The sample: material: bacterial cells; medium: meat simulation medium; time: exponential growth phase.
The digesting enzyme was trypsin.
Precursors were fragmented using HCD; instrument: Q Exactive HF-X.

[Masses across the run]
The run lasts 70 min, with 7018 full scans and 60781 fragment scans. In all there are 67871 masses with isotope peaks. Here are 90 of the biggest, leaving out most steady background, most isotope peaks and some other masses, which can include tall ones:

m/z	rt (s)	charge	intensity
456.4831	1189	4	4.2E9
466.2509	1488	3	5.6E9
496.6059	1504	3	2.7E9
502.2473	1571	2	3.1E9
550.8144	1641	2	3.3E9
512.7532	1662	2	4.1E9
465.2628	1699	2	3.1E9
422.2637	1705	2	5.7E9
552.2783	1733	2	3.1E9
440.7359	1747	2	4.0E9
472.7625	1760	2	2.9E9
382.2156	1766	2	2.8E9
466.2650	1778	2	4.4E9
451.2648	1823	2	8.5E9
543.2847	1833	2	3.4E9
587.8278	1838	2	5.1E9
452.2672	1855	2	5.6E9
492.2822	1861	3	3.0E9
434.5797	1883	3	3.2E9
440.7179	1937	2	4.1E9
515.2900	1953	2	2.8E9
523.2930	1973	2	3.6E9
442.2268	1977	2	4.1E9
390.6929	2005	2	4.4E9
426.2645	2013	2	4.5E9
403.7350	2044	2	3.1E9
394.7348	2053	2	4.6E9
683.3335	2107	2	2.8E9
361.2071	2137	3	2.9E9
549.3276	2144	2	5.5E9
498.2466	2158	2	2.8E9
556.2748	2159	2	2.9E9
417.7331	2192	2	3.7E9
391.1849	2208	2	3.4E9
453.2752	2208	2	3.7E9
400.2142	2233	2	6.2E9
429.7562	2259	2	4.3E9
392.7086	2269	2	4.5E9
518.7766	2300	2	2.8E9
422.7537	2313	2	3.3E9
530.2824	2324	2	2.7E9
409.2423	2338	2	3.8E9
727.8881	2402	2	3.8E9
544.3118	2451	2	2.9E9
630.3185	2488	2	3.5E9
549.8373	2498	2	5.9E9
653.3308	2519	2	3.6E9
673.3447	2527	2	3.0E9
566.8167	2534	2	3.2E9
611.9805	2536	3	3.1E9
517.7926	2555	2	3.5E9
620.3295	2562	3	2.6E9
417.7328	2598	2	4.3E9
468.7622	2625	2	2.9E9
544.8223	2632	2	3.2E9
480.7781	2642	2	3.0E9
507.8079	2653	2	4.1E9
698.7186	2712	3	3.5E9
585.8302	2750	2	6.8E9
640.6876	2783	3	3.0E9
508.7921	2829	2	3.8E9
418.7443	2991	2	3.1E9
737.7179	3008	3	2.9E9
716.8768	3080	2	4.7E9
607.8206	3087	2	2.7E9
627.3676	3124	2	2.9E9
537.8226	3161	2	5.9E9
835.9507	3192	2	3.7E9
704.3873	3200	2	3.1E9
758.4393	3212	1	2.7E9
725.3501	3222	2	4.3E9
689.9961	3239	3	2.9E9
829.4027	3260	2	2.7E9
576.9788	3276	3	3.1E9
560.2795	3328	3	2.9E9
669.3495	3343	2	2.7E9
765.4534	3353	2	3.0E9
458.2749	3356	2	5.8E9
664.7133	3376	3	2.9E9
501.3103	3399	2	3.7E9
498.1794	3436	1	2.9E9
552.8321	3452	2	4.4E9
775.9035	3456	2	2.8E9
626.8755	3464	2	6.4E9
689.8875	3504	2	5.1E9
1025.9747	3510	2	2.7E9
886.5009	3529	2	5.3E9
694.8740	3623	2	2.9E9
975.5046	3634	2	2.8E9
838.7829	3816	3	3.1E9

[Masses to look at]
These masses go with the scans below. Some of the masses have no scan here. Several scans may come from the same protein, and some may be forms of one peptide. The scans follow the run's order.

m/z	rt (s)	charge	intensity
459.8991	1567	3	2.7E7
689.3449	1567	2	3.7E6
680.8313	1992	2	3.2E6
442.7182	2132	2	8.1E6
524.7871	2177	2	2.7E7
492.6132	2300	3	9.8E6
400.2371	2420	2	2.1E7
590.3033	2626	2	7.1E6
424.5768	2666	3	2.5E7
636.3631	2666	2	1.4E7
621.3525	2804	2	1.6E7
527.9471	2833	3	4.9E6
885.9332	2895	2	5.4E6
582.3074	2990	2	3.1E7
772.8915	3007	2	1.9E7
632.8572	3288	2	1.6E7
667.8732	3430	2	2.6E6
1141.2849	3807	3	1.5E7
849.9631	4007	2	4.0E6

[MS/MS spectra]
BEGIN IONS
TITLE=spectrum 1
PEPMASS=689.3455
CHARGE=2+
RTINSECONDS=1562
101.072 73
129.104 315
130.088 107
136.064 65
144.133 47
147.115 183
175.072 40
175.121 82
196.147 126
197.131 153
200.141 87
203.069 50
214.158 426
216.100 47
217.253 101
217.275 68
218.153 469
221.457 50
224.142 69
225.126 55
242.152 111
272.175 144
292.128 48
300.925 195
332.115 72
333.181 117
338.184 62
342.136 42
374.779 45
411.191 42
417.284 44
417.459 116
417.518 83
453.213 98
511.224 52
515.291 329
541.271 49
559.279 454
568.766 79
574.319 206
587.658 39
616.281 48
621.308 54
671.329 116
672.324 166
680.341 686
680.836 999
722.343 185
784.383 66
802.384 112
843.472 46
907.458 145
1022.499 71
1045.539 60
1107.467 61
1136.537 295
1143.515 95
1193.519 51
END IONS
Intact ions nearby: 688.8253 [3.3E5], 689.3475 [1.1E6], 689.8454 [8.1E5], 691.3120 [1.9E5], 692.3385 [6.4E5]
What each peak is: y1 +K at 147.12, y2 +A at 218.15, y3 +D at 333.18, y5 +PE at 559.28, y6 +Y at 722.34, y8 +GK at 907.46, y9 +D at 1022.50, y10 +N at 1136.54, y10²⁺ at 568.77, b2 +QI at 242.15, y1-H2O at 129.10, y1-NH3 at 130.09, y2-H2O at 200.14, y5-H2O at 541.27, b2-H2O at 224.14, b2-NH3 at 225.13, b3-H2O at 338.18, b4-H2O at 453.21, b5-NH3 at 511.22, b7-NH3 at 802.38, b10-NH3 at 1143.52, a1 at 101.07, a2 at 214.16, parent-H2O²⁺ at 680.34, parent-NH3²⁺ at 680.84, int(PED) at 342.14
Best match: QINDGKYPEDAK
Reliability: 99%
Other possibilities: none in contention
Source protein: Trehalose operon repressor (treR, A0AB35G1P9)

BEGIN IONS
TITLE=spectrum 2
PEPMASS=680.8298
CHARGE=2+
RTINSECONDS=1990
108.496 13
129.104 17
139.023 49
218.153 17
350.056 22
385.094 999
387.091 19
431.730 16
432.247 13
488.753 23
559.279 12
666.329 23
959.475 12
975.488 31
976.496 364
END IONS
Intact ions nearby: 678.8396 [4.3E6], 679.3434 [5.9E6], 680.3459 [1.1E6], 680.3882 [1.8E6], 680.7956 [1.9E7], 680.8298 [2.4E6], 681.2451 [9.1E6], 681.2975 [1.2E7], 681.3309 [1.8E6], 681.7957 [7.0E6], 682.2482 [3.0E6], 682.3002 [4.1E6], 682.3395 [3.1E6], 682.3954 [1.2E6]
What each peak is: y2 +AK at 218.15, y5 +PED at 559.28
Best match: [-17.0265]-QINDGKYPEDAK
Reliability: 60%
Other possibilities: none in contention
Source protein: Trehalose operon repressor (treR, A0AB35G1P9), if the peptide is right

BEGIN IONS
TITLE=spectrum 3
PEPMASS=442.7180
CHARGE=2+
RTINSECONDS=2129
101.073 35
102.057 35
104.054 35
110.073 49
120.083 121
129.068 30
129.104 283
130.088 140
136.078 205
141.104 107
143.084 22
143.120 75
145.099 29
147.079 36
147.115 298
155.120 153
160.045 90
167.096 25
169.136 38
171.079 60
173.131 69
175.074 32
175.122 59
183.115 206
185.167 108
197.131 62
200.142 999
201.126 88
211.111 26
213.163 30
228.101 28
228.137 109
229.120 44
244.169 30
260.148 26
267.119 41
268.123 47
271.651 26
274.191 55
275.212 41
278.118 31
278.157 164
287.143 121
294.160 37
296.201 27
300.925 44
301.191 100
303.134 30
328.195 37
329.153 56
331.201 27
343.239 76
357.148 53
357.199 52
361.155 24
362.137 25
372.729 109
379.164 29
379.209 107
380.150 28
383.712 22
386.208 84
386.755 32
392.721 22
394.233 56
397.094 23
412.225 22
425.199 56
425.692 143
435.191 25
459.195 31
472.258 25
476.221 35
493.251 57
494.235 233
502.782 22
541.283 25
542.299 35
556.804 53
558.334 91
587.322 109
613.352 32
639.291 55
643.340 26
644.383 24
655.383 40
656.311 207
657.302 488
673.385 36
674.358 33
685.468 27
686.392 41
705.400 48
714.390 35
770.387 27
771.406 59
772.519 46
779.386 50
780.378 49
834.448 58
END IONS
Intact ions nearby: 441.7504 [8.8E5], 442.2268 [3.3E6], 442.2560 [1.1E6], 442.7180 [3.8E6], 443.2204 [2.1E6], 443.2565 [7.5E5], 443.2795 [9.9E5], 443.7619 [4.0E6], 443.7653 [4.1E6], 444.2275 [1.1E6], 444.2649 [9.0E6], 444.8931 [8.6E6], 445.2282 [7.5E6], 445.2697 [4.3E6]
What each peak is: no assignments
Best match: unknown

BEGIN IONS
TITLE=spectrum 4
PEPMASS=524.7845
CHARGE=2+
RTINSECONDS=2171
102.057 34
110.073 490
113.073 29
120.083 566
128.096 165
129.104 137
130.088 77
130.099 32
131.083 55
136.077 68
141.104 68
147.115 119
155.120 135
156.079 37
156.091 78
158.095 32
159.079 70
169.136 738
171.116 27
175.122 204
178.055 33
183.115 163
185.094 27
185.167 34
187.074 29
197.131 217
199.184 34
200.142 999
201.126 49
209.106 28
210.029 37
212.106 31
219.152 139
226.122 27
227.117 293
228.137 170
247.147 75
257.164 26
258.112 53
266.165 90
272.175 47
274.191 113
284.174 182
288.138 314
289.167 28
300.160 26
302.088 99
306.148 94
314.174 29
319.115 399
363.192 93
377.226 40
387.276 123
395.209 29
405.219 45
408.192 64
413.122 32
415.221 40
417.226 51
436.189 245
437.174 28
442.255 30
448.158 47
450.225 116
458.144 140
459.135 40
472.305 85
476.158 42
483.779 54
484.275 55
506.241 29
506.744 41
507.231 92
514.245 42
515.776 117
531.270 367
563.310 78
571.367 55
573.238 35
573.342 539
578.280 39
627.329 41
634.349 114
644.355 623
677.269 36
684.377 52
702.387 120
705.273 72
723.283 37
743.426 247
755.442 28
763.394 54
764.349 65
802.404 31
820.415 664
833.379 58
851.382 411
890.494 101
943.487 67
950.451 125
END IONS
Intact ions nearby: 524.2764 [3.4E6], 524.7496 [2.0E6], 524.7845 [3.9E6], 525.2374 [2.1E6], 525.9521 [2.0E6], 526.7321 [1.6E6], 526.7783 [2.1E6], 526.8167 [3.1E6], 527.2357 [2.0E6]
What each peak is: y1 +R at 175.12, y2 +N at 289.17, y3 +Q at 417.23, y4 +N at 531.27, y5 +I at 644.36, y6 +V at 743.43, y7 +F at 890.49, b2 +GT at 159.08, b3 +F at 306.15, b4 +V at 405.22, y1-NH3 at 158.10, y4-NH3 at 514.25, y5-NH3 at 627.33, b3-H2O at 288.14, a2 at 131.08, a4 at 377.23, parent-H2O²⁺ at 515.78, imm F at 120.08
Best match: GTFVINQNR
Reliability: 90%
Other possibilities: none in contention
Source protein: Trehalose operon repressor (treR, A0AB35G1P9)

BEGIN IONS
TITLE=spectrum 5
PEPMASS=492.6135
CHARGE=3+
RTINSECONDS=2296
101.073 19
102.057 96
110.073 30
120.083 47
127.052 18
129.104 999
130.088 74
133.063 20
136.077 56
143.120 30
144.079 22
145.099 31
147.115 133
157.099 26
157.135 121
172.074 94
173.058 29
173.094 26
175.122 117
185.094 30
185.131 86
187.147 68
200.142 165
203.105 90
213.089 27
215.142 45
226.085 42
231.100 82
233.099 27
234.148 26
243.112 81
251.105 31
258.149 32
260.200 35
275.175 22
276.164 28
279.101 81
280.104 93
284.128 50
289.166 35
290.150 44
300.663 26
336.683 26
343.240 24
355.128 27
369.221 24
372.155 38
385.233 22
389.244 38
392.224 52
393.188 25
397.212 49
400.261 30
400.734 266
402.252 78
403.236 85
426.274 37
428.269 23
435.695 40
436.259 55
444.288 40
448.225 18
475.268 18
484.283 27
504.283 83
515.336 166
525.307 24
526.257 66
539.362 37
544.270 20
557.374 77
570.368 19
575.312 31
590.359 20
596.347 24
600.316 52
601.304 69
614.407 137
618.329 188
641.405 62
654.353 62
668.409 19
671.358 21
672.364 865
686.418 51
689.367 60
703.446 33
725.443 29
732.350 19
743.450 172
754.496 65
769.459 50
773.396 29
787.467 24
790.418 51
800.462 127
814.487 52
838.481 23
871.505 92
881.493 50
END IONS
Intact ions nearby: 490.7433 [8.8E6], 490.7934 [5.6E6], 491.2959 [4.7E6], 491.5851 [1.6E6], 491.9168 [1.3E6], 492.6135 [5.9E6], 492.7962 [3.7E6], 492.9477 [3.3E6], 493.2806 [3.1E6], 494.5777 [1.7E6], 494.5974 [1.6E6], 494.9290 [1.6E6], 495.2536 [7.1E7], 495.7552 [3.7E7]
What each peak is: y1 +R at 175.12, y2 +D at 290.15, y3 +L at 403.24, y4 +T at 504.28, y5 +N at 618.33, y6 +A at 689.37, y7 +T at 790.42, b3 +KTI at 343.24, b4 +T at 444.29, b5 +I at 557.37, b6 +E at 686.42, b7 +T at 787.47, y5-H2O at 600.32, y5-NH3 at 601.30, y5-H2O²⁺ at 300.66, y6-H2O at 671.36, y7-NH3 at 773.40, b4-H2O at 426.27, b5-H2O at 539.36, b6-H2O at 668.41, b7-H2O at 769.46, b7-H2O²⁺ at 385.23, imm E at 102.06
Best match: KTITIETANTLDR
Reliability: 99%
Other possibilities: none in contention
Source protein: Trehalose operon repressor (treR, A0AB35G1P9)

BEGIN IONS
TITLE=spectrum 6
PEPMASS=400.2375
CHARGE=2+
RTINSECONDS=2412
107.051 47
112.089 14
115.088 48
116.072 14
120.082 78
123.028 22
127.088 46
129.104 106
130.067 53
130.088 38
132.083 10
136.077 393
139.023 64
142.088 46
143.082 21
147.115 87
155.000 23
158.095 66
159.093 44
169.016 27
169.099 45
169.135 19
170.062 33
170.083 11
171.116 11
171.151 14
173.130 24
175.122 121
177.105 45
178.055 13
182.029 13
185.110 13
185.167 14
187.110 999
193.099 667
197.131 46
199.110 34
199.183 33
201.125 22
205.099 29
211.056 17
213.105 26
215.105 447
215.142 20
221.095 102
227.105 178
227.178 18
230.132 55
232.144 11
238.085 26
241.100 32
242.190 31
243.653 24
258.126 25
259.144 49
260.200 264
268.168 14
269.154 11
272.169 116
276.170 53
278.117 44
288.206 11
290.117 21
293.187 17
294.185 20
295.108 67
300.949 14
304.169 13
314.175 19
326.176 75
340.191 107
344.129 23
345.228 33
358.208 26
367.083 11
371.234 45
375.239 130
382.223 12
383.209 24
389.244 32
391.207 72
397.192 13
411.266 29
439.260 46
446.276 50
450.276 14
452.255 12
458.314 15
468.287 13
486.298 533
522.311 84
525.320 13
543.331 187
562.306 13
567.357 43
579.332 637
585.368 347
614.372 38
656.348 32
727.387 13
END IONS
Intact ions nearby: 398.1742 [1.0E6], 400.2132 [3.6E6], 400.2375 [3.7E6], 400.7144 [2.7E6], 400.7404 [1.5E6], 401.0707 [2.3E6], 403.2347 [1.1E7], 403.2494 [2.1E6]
What each peak is: y1 +K at 147.12, y2 +I at 260.20, y3 +E at 389.24, y4 +P at 486.30, y4²⁺ at 243.65, y5 +V at 585.37, y5²⁺ at 293.19, b2 +DV at 215.11, b3 +V at 314.18, y1-H2O at 129.10, y1-NH3 at 130.09, y2-H2O at 242.19, y3-H2O at 371.23, y4-H2O at 468.29, y5-H2O at 567.36, a2 at 187.11, int(VPE) at 326.18, int(PEI) at 340.19, int(VPEI) at 439.26
Best match: DVVPEIK
Reliability: 99%
Other possibilities: none in contention
Source protein: Trehalose operon repressor (treR, A0AB35G1P9)
Further peaks fit a co-eluting peptide: GYGFVTR (2+, m/z 400.21): y1 at 175.12, b2 at 221.10, y2 at 276.17, b3 at 278.12, y3 at 375.24, y4 at 522.31, y5 at 579.33

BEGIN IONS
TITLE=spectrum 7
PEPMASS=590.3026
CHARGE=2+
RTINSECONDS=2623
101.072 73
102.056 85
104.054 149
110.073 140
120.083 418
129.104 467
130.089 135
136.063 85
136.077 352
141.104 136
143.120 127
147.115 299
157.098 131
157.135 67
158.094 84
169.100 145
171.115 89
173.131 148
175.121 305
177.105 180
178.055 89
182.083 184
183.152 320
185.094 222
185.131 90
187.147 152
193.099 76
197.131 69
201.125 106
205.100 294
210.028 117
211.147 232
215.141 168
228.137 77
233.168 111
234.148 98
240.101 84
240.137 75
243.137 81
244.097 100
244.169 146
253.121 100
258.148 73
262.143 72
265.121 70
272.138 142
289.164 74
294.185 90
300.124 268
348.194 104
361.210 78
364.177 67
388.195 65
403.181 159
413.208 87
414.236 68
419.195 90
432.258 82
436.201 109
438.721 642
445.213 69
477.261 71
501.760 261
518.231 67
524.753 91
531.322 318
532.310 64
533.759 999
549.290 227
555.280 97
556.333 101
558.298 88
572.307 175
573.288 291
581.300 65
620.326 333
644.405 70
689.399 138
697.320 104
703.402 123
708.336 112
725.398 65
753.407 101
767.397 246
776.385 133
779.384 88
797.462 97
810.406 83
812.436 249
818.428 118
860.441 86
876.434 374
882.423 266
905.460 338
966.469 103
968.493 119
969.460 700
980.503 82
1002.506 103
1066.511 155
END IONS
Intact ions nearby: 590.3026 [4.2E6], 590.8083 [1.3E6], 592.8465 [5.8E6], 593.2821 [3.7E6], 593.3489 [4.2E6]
What each peak is: y1 +R at 175.12, y2 +N at 289.16, y3 +M[+15.9949] at 436.20, y4 +L at 549.29, y5 +A at 620.33, y6 +F at 767.40, y7 +D at 882.42, y8 +S at 969.46, y9 +P at 1066.51, y9²⁺ at 533.76, b2 +LP at 211.15, b4 +SD at 413.21, y1-NH3 at 158.09, y2-NH3 at 272.14, y6-CH4SO at 703.40, y7-CH4SO at 818.43, y8-CH4SO at 905.46, y9-CH4SO at 1002.51, y9-CH4SO²⁺ at 501.76, y9-H2O²⁺ at 524.75, a2 at 183.15, parent-CH4SO²⁺ at 558.30, parent-H2O²⁺ at 581.30, int(PSD) at 300.12, int(PSDFA) at 518.23, imm M at 104.05, imm F at 120.08
Best match: LPSDFALM[+15.9949]NR
Reliability: 99%
Other possibilities: none in contention
Source protein: Trehalose operon repressor (treR, A0AB35G1P9)

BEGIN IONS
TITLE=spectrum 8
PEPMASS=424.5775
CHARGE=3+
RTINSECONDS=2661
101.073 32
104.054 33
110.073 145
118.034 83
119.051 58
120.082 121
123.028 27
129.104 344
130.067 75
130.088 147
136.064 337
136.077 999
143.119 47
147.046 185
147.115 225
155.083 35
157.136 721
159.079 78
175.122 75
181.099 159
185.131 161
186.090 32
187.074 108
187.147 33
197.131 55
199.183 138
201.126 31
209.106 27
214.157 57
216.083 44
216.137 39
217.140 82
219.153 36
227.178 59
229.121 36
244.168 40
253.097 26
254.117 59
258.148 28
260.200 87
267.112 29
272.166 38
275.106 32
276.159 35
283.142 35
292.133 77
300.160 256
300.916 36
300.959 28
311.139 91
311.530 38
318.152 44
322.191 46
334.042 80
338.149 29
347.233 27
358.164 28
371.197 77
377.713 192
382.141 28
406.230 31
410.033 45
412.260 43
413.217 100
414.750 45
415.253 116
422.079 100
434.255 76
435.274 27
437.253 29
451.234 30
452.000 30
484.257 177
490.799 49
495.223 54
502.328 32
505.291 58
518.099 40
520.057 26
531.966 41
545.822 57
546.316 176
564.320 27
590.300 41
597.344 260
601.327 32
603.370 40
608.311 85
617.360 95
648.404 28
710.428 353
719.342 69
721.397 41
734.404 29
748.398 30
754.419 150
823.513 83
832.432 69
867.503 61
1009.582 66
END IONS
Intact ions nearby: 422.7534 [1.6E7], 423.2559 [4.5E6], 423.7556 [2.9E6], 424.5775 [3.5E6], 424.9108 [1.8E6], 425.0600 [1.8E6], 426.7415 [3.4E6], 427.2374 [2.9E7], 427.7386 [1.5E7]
What each peak is: y1 +K at 147.12, y2 +L at 260.20, y3²⁺ +L at 187.15, y4 +E at 502.33, y5 +D at 617.36, y6 +H at 754.42, y6²⁺ at 377.71, y7 +I at 867.50, y7²⁺ at 434.26, y8²⁺ +I at 490.80, b2 +YQ at 292.13, y1-H2O at 129.10, y1-NH3 at 130.09, y9-H2O²⁺ at 545.82, y9-NH3²⁺ at 546.32, b2-NH3 at 275.11, int(DEL) at 358.16, int(HDE) at 382.14, int(IHDE) at 495.22, imm Q at 101.07, imm H at 110.07, imm Y at 136.08
Best match: YQIIHDELLK
Reliability: 99%
Other possibilities: none in contention
Source protein: Trehalose operon repressor (treR, A0AB35G1P9)

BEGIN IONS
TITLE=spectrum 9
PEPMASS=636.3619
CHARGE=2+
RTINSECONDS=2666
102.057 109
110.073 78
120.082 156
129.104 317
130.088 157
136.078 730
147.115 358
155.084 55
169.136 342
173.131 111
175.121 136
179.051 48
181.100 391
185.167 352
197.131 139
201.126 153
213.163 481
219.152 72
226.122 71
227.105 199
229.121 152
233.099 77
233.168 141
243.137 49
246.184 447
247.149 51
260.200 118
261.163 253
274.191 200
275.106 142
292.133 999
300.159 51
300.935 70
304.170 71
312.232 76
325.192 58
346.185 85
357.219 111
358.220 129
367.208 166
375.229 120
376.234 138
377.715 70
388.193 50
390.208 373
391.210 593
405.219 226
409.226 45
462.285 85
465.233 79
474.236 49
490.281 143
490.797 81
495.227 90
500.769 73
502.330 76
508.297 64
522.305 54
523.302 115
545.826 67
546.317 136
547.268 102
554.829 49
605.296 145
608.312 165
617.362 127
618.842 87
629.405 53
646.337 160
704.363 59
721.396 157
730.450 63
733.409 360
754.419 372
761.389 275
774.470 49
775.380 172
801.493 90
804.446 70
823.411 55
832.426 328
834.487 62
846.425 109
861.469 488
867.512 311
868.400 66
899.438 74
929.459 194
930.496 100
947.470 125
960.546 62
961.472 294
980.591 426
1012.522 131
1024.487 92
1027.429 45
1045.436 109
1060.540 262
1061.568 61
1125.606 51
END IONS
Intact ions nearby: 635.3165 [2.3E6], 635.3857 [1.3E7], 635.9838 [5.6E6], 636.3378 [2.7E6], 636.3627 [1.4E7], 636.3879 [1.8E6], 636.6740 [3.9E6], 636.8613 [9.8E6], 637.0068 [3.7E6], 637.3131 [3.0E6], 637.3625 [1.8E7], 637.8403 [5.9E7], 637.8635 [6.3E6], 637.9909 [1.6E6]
The same neutral mass as scan 8, in a different charge state and at about the same time. The peaks in common include scan 8's y1, y2, y4, y5, y6, y6²⁺, y7 and y8²⁺.
What each peak is: y1 +K at 147.12, y2 +L at 260.20, y4 +EL at 502.33, y5 +D at 617.36, y6 +H at 754.42, y6²⁺ at 377.72, y7 +I at 867.51, y8 +I at 980.59, y8²⁺ at 490.80, y9²⁺ +Q at 554.83, b2 +YQ at 292.13, b3 +I at 405.22, b7 at 899.44, b8 +L at 1012.52, b9 +L at 1125.61, y1-H2O at 129.10, y1-NH3 at 130.09, y9-H2O²⁺ at 545.83, y9-NH3²⁺ at 546.32, b2-NH3 at 275.11, b3-NH3 at 388.19, int(IHDE) at 495.23, imm E at 102.06, imm H at 110.07, imm Y at 136.08
Best match: YQIIHDELLK
Reliability: 99%
Other possibilities: none in contention
Source protein: Trehalose operon repressor (treR, A0AB35G1P9)
Further peaks fit a co-eluting peptide: VLVEAGVSEDVR (2+, m/z 636.85): y1 at 175.12, b2 at 213.16, y2 at 274.19, b3 at 312.23, y5 at 605.30, y6 at 704.36, y7 at 761.39, y8 at 832.43, y9 at 961.47, y10 at 1060.54

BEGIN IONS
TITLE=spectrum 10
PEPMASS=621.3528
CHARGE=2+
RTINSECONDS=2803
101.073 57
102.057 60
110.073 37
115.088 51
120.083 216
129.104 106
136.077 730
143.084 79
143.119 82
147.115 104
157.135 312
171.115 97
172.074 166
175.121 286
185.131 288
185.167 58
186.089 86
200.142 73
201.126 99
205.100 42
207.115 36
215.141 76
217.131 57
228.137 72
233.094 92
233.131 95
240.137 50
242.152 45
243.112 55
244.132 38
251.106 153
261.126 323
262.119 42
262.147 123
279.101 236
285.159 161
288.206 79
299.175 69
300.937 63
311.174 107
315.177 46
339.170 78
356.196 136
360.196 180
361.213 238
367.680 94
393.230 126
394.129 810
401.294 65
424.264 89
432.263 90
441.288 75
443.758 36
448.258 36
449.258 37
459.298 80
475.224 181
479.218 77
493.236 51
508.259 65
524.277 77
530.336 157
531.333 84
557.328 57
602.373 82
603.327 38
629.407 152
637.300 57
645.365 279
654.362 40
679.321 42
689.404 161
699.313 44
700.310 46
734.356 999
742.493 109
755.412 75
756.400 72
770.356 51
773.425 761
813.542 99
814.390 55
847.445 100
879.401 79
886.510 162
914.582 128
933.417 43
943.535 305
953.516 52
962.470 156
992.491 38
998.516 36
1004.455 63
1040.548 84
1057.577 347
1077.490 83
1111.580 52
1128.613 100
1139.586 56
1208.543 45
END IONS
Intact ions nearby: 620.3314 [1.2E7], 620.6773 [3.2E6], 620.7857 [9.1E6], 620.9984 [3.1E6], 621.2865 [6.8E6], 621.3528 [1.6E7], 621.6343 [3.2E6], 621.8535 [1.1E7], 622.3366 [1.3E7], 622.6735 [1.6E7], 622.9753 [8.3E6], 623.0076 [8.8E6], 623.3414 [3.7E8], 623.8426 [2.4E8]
What each peak is: y1 +R at 175.12, y2 +I at 288.21, y3 +L at 401.29, y4 +E at 530.34, y5 +D at 645.37, y6 +Q at 773.43, y7 +I at 886.51, y7²⁺ at 443.76, y8 +G at 943.54, y9 +N at 1057.58, y10 +A at 1128.61, b2 +LA at 185.13, b3 +N at 299.18, b4 +G at 356.20, y6-H2O at 755.41, y6-NH3 at 756.40, y9-NH3 at 1040.55, y10-NH3 at 1111.58, b4-NH3 at 339.17, a2 at 157.14, int(ANG) at 243.11, int(NGI) at 285.16, imm Q at 101.07, imm E at 102.06
Best match: LANGIQDELIR
Reliability: 99%
Other possibilities: none in contention
Source protein: Aminotransferase class V-fold PLP-dependent enzyme (KIJ07_00795, A0ABS7V1W0)
Further peaks fit a co-eluting peptide: YDDLPEDAFR (2+, m/z 620.79): b2 at 279.10, y3 at 393.23, b3 at 394.13, y4 at 508.26, y5 at 637.30, y6 at 734.36, y7 at 847.45, y8 at 962.47

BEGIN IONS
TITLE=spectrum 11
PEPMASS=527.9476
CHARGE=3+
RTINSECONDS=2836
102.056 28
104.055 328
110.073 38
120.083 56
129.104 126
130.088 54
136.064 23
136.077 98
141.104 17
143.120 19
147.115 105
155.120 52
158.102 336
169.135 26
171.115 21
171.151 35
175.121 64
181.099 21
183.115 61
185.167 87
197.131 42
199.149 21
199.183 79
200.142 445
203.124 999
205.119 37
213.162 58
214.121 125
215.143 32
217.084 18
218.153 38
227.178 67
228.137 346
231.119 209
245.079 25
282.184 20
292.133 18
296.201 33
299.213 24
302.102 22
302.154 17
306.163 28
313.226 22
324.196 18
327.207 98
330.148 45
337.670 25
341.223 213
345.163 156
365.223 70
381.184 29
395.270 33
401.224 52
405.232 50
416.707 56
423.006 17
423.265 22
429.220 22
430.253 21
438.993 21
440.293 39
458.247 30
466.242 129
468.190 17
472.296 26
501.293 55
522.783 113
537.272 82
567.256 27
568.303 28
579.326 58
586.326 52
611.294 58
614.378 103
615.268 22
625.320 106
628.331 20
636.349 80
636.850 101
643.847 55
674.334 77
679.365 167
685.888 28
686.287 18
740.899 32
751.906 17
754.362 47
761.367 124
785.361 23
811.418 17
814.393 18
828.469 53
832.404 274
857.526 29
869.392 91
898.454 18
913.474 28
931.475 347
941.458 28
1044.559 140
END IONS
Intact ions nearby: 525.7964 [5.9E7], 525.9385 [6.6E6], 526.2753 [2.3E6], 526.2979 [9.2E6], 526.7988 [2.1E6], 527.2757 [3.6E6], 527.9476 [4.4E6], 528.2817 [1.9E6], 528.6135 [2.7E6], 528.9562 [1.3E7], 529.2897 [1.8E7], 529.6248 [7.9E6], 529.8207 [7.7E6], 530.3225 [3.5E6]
What each peak is: y1 +R at 175.12, y2 +M at 306.16, y3 +V at 405.23, y4 +Y at 568.30, y5 +G at 625.32, y6 +E at 754.36, y7 +D at 869.39, b2 +KA at 200.14, b3 +V at 299.21, b5 +AM at 501.29, b6 +L at 614.38, b8 +VD at 828.47, b2-NH3 at 183.12, b3-NH3 at 282.18, b3-H2O²⁺ at 141.10, imm E at 102.06, imm M at 104.06, imm Y at 136.08
Best match: KAVAMLVDEGYVMR
Reliability: 99%
Other possibilities: none in contention
Source protein: Trehalose operon repressor (treR, A0AB35G1P9)

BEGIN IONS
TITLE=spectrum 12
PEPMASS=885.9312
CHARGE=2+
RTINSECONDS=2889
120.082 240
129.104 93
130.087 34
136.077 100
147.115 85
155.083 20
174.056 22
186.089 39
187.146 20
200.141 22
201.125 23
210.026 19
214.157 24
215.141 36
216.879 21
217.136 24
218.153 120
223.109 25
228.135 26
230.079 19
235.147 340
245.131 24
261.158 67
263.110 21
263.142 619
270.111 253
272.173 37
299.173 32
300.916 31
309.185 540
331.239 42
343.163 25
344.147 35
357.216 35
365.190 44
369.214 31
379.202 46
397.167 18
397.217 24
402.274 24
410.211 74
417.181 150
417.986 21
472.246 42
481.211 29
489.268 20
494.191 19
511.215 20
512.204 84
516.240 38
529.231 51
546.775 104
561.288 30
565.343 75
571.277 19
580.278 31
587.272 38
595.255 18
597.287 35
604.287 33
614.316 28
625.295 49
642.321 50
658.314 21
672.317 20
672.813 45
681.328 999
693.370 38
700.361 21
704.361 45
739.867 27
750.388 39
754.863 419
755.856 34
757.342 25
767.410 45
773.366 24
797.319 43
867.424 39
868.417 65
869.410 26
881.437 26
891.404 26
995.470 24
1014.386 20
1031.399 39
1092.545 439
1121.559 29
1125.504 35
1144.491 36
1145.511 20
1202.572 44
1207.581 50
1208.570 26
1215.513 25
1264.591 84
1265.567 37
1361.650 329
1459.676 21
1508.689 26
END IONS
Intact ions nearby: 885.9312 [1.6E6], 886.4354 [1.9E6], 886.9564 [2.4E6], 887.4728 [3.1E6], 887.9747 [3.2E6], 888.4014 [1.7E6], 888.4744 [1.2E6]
What each peak is: y1 +K at 147.12, y2 +A at 218.15, y3 +L at 331.24, y4 +A at 402.27, y5 +Y at 565.34, y7 +SD at 767.41, y8 +N at 881.44, y10 +PN at 1092.55, y10²⁺ at 546.78, y11 +D at 1207.58, y11²⁺ at 604.29, y12 +G at 1264.59, y13 +P at 1361.65, y13²⁺ at 681.33, y14²⁺ +F at 754.86, b2 +VY at 263.14, b3 +F at 410.21, y1-H2O at 129.10, y1-NH3 at 130.09, y2-H2O at 200.14, y2-NH3 at 201.13, y7-NH3 at 750.39, y13-H2O²⁺ at 672.32, y13-NH3²⁺ at 672.81, b2-H2O at 245.13, a2 at 235.15, int(PG) at 155.08, int(PGD) at 270.11, int(FPGD) at 417.18, int(PGDPN) at 481.21, int(PGDPNN) at 595.26, imm F at 120.08, imm Y at 136.08
Best match: VYFPGDPNNSDYALAK
Reliability: 99%
Other possibilities: none in contention
Source protein: Aminotransferase class V-fold PLP-dependent enzyme (KIJ07_00795, A0ABS7V1W0)

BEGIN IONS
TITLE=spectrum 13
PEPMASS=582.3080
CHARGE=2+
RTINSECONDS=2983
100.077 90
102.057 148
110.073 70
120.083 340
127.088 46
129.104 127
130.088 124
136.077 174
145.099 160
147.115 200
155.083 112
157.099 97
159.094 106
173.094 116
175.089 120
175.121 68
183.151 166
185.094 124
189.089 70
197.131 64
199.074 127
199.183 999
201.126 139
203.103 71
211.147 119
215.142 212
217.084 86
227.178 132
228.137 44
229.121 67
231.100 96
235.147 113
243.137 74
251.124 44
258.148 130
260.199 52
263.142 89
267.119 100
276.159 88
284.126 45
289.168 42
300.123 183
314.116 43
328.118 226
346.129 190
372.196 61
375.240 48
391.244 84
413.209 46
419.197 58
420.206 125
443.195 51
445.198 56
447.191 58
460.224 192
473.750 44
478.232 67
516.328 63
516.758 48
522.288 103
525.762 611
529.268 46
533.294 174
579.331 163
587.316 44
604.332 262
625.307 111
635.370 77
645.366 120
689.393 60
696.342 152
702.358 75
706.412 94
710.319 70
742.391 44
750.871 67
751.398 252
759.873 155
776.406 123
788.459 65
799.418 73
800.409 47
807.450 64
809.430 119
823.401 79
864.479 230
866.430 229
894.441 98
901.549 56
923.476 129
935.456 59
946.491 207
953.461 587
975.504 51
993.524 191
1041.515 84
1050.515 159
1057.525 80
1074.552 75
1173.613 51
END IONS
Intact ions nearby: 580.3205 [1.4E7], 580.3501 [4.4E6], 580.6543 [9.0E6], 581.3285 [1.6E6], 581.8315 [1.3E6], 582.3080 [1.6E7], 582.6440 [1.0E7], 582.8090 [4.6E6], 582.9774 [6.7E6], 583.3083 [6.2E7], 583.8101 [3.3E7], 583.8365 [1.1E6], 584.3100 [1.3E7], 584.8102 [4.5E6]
Against scan 7, this peptide measures about 15.99 Da lighter. Recurring here: that scan's b2, b4, y1 and y2. Moved by the same mass: that scan's y3 to 420.21, y4 to 533.29, y5 to 604.33, y6 to 751.40, y7 to 866.43.
What each peak is: y1 +R at 175.12, y2 +N at 289.17, y3 +M at 420.21, y4 +L at 533.29, y5 +A at 604.33, y6 +F at 751.40, y7 +D at 866.43, y8 +S at 953.46, y9 +P at 1050.52, y9²⁺ at 525.76, b2 +LP at 211.15, b4 +SD at 413.21, y8-H2O at 935.46, y9-H2O²⁺ at 516.76, a2 at 183.15, int(PSD) at 300.12, int(PSDF) at 447.19, imm F at 120.08
Best match: LPSDFALMNR
Reliability: 99%
Other possibilities: none in contention
Source protein: Trehalose operon repressor (treR, A0AB35G1P9)

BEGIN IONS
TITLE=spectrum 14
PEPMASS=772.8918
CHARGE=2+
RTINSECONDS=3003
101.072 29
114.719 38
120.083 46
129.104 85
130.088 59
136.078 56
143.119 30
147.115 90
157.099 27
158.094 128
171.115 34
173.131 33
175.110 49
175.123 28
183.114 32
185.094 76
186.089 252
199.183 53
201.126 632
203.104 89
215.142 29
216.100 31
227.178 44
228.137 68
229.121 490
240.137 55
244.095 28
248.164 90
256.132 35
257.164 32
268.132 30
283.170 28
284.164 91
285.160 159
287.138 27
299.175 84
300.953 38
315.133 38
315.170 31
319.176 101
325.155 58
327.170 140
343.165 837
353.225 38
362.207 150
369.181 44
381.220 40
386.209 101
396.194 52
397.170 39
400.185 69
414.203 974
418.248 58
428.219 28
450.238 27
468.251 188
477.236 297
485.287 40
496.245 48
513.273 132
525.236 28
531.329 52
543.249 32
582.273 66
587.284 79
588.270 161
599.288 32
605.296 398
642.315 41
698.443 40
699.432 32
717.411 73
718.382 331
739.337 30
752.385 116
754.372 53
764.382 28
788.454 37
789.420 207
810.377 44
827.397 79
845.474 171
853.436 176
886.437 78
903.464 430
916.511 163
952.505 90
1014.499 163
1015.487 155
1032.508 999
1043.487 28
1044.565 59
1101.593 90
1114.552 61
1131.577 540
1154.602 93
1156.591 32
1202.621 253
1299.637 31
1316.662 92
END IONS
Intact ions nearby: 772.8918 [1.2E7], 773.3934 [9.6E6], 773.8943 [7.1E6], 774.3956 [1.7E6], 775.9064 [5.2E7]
What each peak is: y1 +K at 147.12, y2 +T at 248.16, y3 +N at 362.21, y4 +D at 477.24, y5 +Q at 605.30, y6 +I at 718.38, y7 +A at 789.42, y8 +N at 903.46, y9 +E at 1032.51, y10 +V at 1131.58, y11 +A at 1202.62, y12 +N at 1316.66, b2 +DL at 229.12, b3 +N at 343.17, b4 +A at 414.20, b5 +V at 513.27, b6 +E at 642.32, b8 +NA at 827.40, y1-H2O at 129.10, y1-NH3 at 130.09, y5-H2O at 587.28, y5-NH3 at 588.27, y7-H2O²⁺ at 386.21, y8-NH3 at 886.44, y9-H2O at 1014.50, y9-NH3 at 1015.49, y10-NH3 at 1114.55, y12-NH3 at 1299.64, b3-H2O at 325.16, b4-H2O at 396.19, b5-NH3 at 496.25, b7-NH3 at 739.34, b8-NH3 at 810.38, a2 at 201.13, a3 at 315.17, parent-NH3²⁺ at 764.38, int(AV-CO) at 143.12, int(NA-CO) at 158.09, int(AV) at 171.12, int(NA) at 186.09, int(NT) at 216.10, int(LN) at 228.14, int(EN) at 244.10, int(NAV) at 285.16, int(LNA) at 299.18, int(ENA) at 315.13, int(ENAI) at 428.22, imm Q at 101.07
Best match: DLNAVENAIQDNTK
Reliability: 99%
Other possibilities: none in contention
Source protein: Aminotransferase class V-fold PLP-dependent enzyme (KIJ07_00795, A0ABS7V1W0)
Further peaks fit a co-eluting peptide: VEDTGQAGAWLVSGR (2+, m/z 773.39): y1 at 175.12, y3 at 319.18, y4 at 418.25, y5 at 531.33, y6 at 717.41, y7 at 788.45, y8 at 845.47, y9 at 916.51, y10 at 1044.57, y11 at 1101.59

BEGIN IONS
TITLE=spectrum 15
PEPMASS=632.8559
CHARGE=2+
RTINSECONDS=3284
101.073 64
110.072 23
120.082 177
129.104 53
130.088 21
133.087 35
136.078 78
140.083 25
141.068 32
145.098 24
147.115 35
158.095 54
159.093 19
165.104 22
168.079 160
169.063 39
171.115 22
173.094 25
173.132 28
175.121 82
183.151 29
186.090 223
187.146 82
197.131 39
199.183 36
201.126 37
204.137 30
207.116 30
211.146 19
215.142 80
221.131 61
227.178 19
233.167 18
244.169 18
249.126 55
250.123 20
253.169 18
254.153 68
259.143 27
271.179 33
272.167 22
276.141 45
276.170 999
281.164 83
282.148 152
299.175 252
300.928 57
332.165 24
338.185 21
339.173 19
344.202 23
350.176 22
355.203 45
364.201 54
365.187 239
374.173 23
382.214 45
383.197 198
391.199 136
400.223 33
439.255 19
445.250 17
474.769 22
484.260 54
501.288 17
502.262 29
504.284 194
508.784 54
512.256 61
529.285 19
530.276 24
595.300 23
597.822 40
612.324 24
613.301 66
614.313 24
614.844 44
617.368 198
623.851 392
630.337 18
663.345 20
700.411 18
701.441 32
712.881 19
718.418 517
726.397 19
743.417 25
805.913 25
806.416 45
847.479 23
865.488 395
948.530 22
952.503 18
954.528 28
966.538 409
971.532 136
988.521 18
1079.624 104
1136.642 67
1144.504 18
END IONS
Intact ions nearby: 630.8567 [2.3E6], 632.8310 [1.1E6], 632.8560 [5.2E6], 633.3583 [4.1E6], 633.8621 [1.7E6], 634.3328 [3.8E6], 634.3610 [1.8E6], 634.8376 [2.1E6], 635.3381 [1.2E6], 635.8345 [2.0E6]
What each peak is: y1 +R at 175.12, y2 +T at 276.17, y3 +D at 391.20, y4 +I at 504.28, y5 +I at 617.37, y6 +T at 718.42, y7 +F at 865.49, y8 +T at 966.54, y9 +L at 1079.62, y10 +G at 1136.64, b2 +QG at 186.09, b3 +L at 299.18, b4 +T at 400.22, y2-NH3 at 259.14, y3-NH3 at 374.17, y6-H2O at 700.41, y7-H2O at 847.48, y8-H2O at 948.53, y8-H2O²⁺ at 474.77, b2-H2O at 168.08, b2-NH3 at 169.06, b3-H2O at 281.16, b3-NH3 at 282.15, b4-H2O at 382.21, b4-NH3 at 383.20, b5-H2O at 529.29, b6-H2O at 630.34, b7-H2O at 743.42, b9-H2O at 971.53, a1 at 101.07, a2 at 158.10, a3 at 271.18, parent-H2O²⁺ at 623.85, int(GL) at 171.12, int(LT-CO) at 187.15, int(LT-H2O) at 197.13, int(II-CO) at 199.18, int(LT) at 215.14, int(TF-CO) at 221.13, int(II) at 227.18, int(TF) at 249.13, int(TFT-H2O) at 332.17, int(TFT) at 350.18, imm F at 120.08
Best match: QGLTFTIIDTR
Reliability: 99%
Other possibilities: none in contention
Source protein: Aminotransferase class V-fold PLP-dependent enzyme (KIJ07_00795, A0ABS7V1W0)

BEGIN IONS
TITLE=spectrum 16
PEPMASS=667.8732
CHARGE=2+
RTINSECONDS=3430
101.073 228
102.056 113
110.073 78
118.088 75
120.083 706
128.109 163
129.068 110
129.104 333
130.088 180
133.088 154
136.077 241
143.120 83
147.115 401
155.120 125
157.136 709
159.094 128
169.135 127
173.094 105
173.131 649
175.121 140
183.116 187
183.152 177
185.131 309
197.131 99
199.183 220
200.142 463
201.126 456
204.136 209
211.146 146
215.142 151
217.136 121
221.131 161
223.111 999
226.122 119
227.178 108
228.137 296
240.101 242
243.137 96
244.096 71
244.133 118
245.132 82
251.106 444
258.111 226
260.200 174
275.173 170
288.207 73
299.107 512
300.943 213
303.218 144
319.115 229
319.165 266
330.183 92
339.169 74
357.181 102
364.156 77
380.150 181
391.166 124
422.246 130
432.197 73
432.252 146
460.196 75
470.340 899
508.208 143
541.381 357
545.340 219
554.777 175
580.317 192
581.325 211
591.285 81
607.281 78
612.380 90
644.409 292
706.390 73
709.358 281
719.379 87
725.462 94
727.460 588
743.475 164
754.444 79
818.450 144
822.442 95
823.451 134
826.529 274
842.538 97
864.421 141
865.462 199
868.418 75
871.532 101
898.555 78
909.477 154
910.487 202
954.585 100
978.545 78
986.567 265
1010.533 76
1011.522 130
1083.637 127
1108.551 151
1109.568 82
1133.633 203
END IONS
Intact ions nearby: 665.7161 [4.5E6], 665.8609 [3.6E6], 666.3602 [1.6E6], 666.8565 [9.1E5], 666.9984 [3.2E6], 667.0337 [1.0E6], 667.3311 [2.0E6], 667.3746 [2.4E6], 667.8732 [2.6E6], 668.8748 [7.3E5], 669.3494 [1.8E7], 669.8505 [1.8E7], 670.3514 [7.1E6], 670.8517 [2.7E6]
What each peak is: y1 +K at 147.12, y2 +L at 260.20, y4 +PL at 470.34, y5 +A at 541.38, y6 +W at 727.46, y7 +V at 826.53, y8 +Q at 954.59, y9 +E at 1083.64, b2 +SY at 251.11, b3 +E at 380.15, b4 +Q at 508.21, b5 +V at 607.28, y1-H2O at 129.10, y1-NH3 at 130.09, a2 at 223.11, int(EQV-H2O) at 339.17, int(EQV) at 357.18, imm Q at 101.07, imm E at 102.06, imm Y at 136.08, imm W at 159.09
Best match: SYEQVWAPLLK at M+1
Reliability: 99%
Other possibilities: none in contention
Source protein: ASCH domain-containing protein (KII88_07635, A0AB35G0E7)

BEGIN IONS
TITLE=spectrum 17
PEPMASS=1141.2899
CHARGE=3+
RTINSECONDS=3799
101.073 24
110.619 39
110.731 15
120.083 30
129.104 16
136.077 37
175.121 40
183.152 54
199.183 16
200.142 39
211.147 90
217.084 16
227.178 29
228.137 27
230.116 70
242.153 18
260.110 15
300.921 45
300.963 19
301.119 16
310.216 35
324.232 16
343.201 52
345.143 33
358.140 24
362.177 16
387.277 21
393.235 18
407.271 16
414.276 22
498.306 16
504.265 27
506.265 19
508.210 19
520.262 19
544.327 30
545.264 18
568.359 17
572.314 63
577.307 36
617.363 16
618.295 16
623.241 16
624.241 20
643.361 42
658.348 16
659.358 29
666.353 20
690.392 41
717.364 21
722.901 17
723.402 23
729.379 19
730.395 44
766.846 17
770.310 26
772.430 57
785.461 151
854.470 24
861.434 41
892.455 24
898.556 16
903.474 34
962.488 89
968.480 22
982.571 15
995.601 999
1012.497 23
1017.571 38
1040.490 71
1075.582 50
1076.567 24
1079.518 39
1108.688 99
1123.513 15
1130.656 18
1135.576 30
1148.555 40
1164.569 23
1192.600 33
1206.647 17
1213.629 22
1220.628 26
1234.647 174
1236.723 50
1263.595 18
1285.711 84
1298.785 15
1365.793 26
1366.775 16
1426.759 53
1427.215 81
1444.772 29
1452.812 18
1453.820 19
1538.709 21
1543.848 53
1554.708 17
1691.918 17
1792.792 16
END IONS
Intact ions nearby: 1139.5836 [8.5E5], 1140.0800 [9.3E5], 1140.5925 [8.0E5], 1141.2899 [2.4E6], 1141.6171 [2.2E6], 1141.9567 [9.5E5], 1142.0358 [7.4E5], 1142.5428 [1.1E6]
What each peak is: y1 +R at 175.12, y3 +IV at 387.28, y5 +TE at 617.36, y7 +PA at 785.46, y7²⁺ at 393.24, y8 +L at 898.56, y9 +P at 995.60, y9²⁺ at 498.31, y10 +I at 1108.69, y12 +EQ at 1365.79, y13 +S at 1452.81, b2 +TQ at 230.12, b3 +L at 343.20, b4 +Y at 506.27, b5 +A at 577.31, b6 +I at 690.39, b8 +SD at 892.46, b10 +KD at 1135.58, b11 +V at 1234.65, b12²⁺ +P at 666.35, b13 +L at 1444.77, b13²⁺ at 722.90, b14 +V at 1543.85, b14²⁺ at 772.43, b16²⁺ +FD at 903.47, b21²⁺ at 1213.63, b13-H2O at 1426.76, b20-NH3²⁺ at 1148.56, a11 at 1206.65, int(PL-CO) at 183.15, int(PL) at 211.15, int(SE) at 217.08, int(QL) at 242.15, int(VPL) at 310.22, int(IPL) at 324.23, int(SEQ) at 345.14, int(VFD) at 362.18, int(YSEQ) at 508.21, int(PLVFD) at 572.31, imm Q at 101.07, imm F at 120.08, imm Y at 136.08, b13²⁺ isotope at 723.40, y13 isotope at 1453.82
Best match: TQLYAISDKDVPLVFDYSEQIPLPATEIVR at M+1
Reliability: 99%
Other possibilities: none in contention
Source protein: Trehalose operon repressor (treR, A0AB35G1P9)

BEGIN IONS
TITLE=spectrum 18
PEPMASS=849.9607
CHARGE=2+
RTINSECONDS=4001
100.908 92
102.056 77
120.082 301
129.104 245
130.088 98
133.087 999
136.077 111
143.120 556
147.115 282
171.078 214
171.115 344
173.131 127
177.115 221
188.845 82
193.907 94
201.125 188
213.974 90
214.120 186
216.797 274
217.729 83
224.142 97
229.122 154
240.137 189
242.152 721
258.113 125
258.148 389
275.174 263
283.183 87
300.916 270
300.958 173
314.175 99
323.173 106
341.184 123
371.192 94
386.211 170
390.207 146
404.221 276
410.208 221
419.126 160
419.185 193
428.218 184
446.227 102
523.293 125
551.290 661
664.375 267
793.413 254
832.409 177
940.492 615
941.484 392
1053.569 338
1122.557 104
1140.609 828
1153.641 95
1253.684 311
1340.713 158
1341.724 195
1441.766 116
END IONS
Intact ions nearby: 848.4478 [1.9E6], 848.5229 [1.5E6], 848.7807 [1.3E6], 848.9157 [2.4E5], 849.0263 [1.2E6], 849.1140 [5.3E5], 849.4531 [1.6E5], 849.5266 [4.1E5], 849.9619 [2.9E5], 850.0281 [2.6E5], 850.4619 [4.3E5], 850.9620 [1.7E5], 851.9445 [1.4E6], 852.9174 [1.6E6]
What each peak is: y1 +K at 147.12, y2 +Q at 275.17, y3 +E at 404.22, y4 +F at 551.29, y5 +L at 664.38, y6 +E at 793.41, y7 +F at 940.49, y8 +L at 1053.57, y9 +S at 1140.61, y10 +L at 1253.68, y11 +S at 1340.71, y12 +T at 1441.77, b2 +GL at 171.12, b3 +S at 258.15, b5 +TS at 446.23, y1-H2O at 129.10, y1-NH3 at 130.09, y3-H2O at 386.21, b3-H2O at 240.14, b4-H2O at 341.18, b5-H2O at 428.22, a2 at 143.12, int(LS-CO) at 173.13, int(LS) at 201.13, int(EQ) at 258.11, int(LFE) at 390.21, imm E at 102.06, imm F at 120.08, y11 isotope at 1341.72
Best match: GLSTSLSLFELFEQK
Reliability: 99%
Other possibilities: none in contention
Source protein: Trehalose operon repressor (treR, A0AB35G1P9)

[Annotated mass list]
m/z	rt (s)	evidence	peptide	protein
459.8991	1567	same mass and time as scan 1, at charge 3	QINDGKYPEDAK	treR
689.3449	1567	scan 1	QINDGKYPEDAK	treR
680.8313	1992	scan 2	[-17.0265]-QINDGKYPEDAK (uncertain)	treR, if the peptide is right
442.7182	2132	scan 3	unknown	-
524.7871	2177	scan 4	GTFVINQNR	treR
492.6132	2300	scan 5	KTITIETANTLDR	treR
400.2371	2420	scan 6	DVVPEIK	treR
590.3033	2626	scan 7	LPSDFALM[+15.9949]NR	treR
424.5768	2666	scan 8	YQIIHDELLK	treR
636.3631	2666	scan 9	YQIIHDELLK	treR
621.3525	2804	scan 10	LANGIQDELIR	Aminotransferase class V-fold PLP-dependent enzyme (A0ABS7V1W0)
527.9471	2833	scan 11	KAVAMLVDEGYVMR	treR
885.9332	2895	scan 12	VYFPGDPNNSDYALAK	Aminotransferase class V-fold PLP-dependent enzyme (A0ABS7V1W0)
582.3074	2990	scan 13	LPSDFALMNR	treR
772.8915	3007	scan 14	DLNAVENAIQDNTK	Aminotransferase class V-fold PLP-dependent enzyme (A0ABS7V1W0)
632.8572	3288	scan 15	QGLTFTIIDTR	Aminotransferase class V-fold PLP-dependent enzyme (A0ABS7V1W0)
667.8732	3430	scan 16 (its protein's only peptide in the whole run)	SYEQVWAPLLK at M+1	ASCH domain-containing protein (A0AB35G0E7) (rests on one peptide)
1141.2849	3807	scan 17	TQLYAISDKDVPLVFDYSEQIPLPATEIVR at M+1	treR
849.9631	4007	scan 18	GLSTSLSLFELFEQK	treR

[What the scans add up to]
- Scans 1, 4, 5, 6, 7, 8, 9, 11, 13, 17 and 18: 9 peptides of Trehalose operon repressor (treR, A0AB35G1P9). These scans cover residues 4-35, 45-58, 63-71, 95-124, 143-164 and 174-186 of its 233 residues. Scan 2 may belong here too.
- Scans 10, 12, 14 and 15: 4 peptides of Aminotransferase class V-fold PLP-dependent enzyme (KIJ07_00795, A0ABS7V1W0). These scans cover residues 111-135, 271-286 and 346-356 of its 380 residues.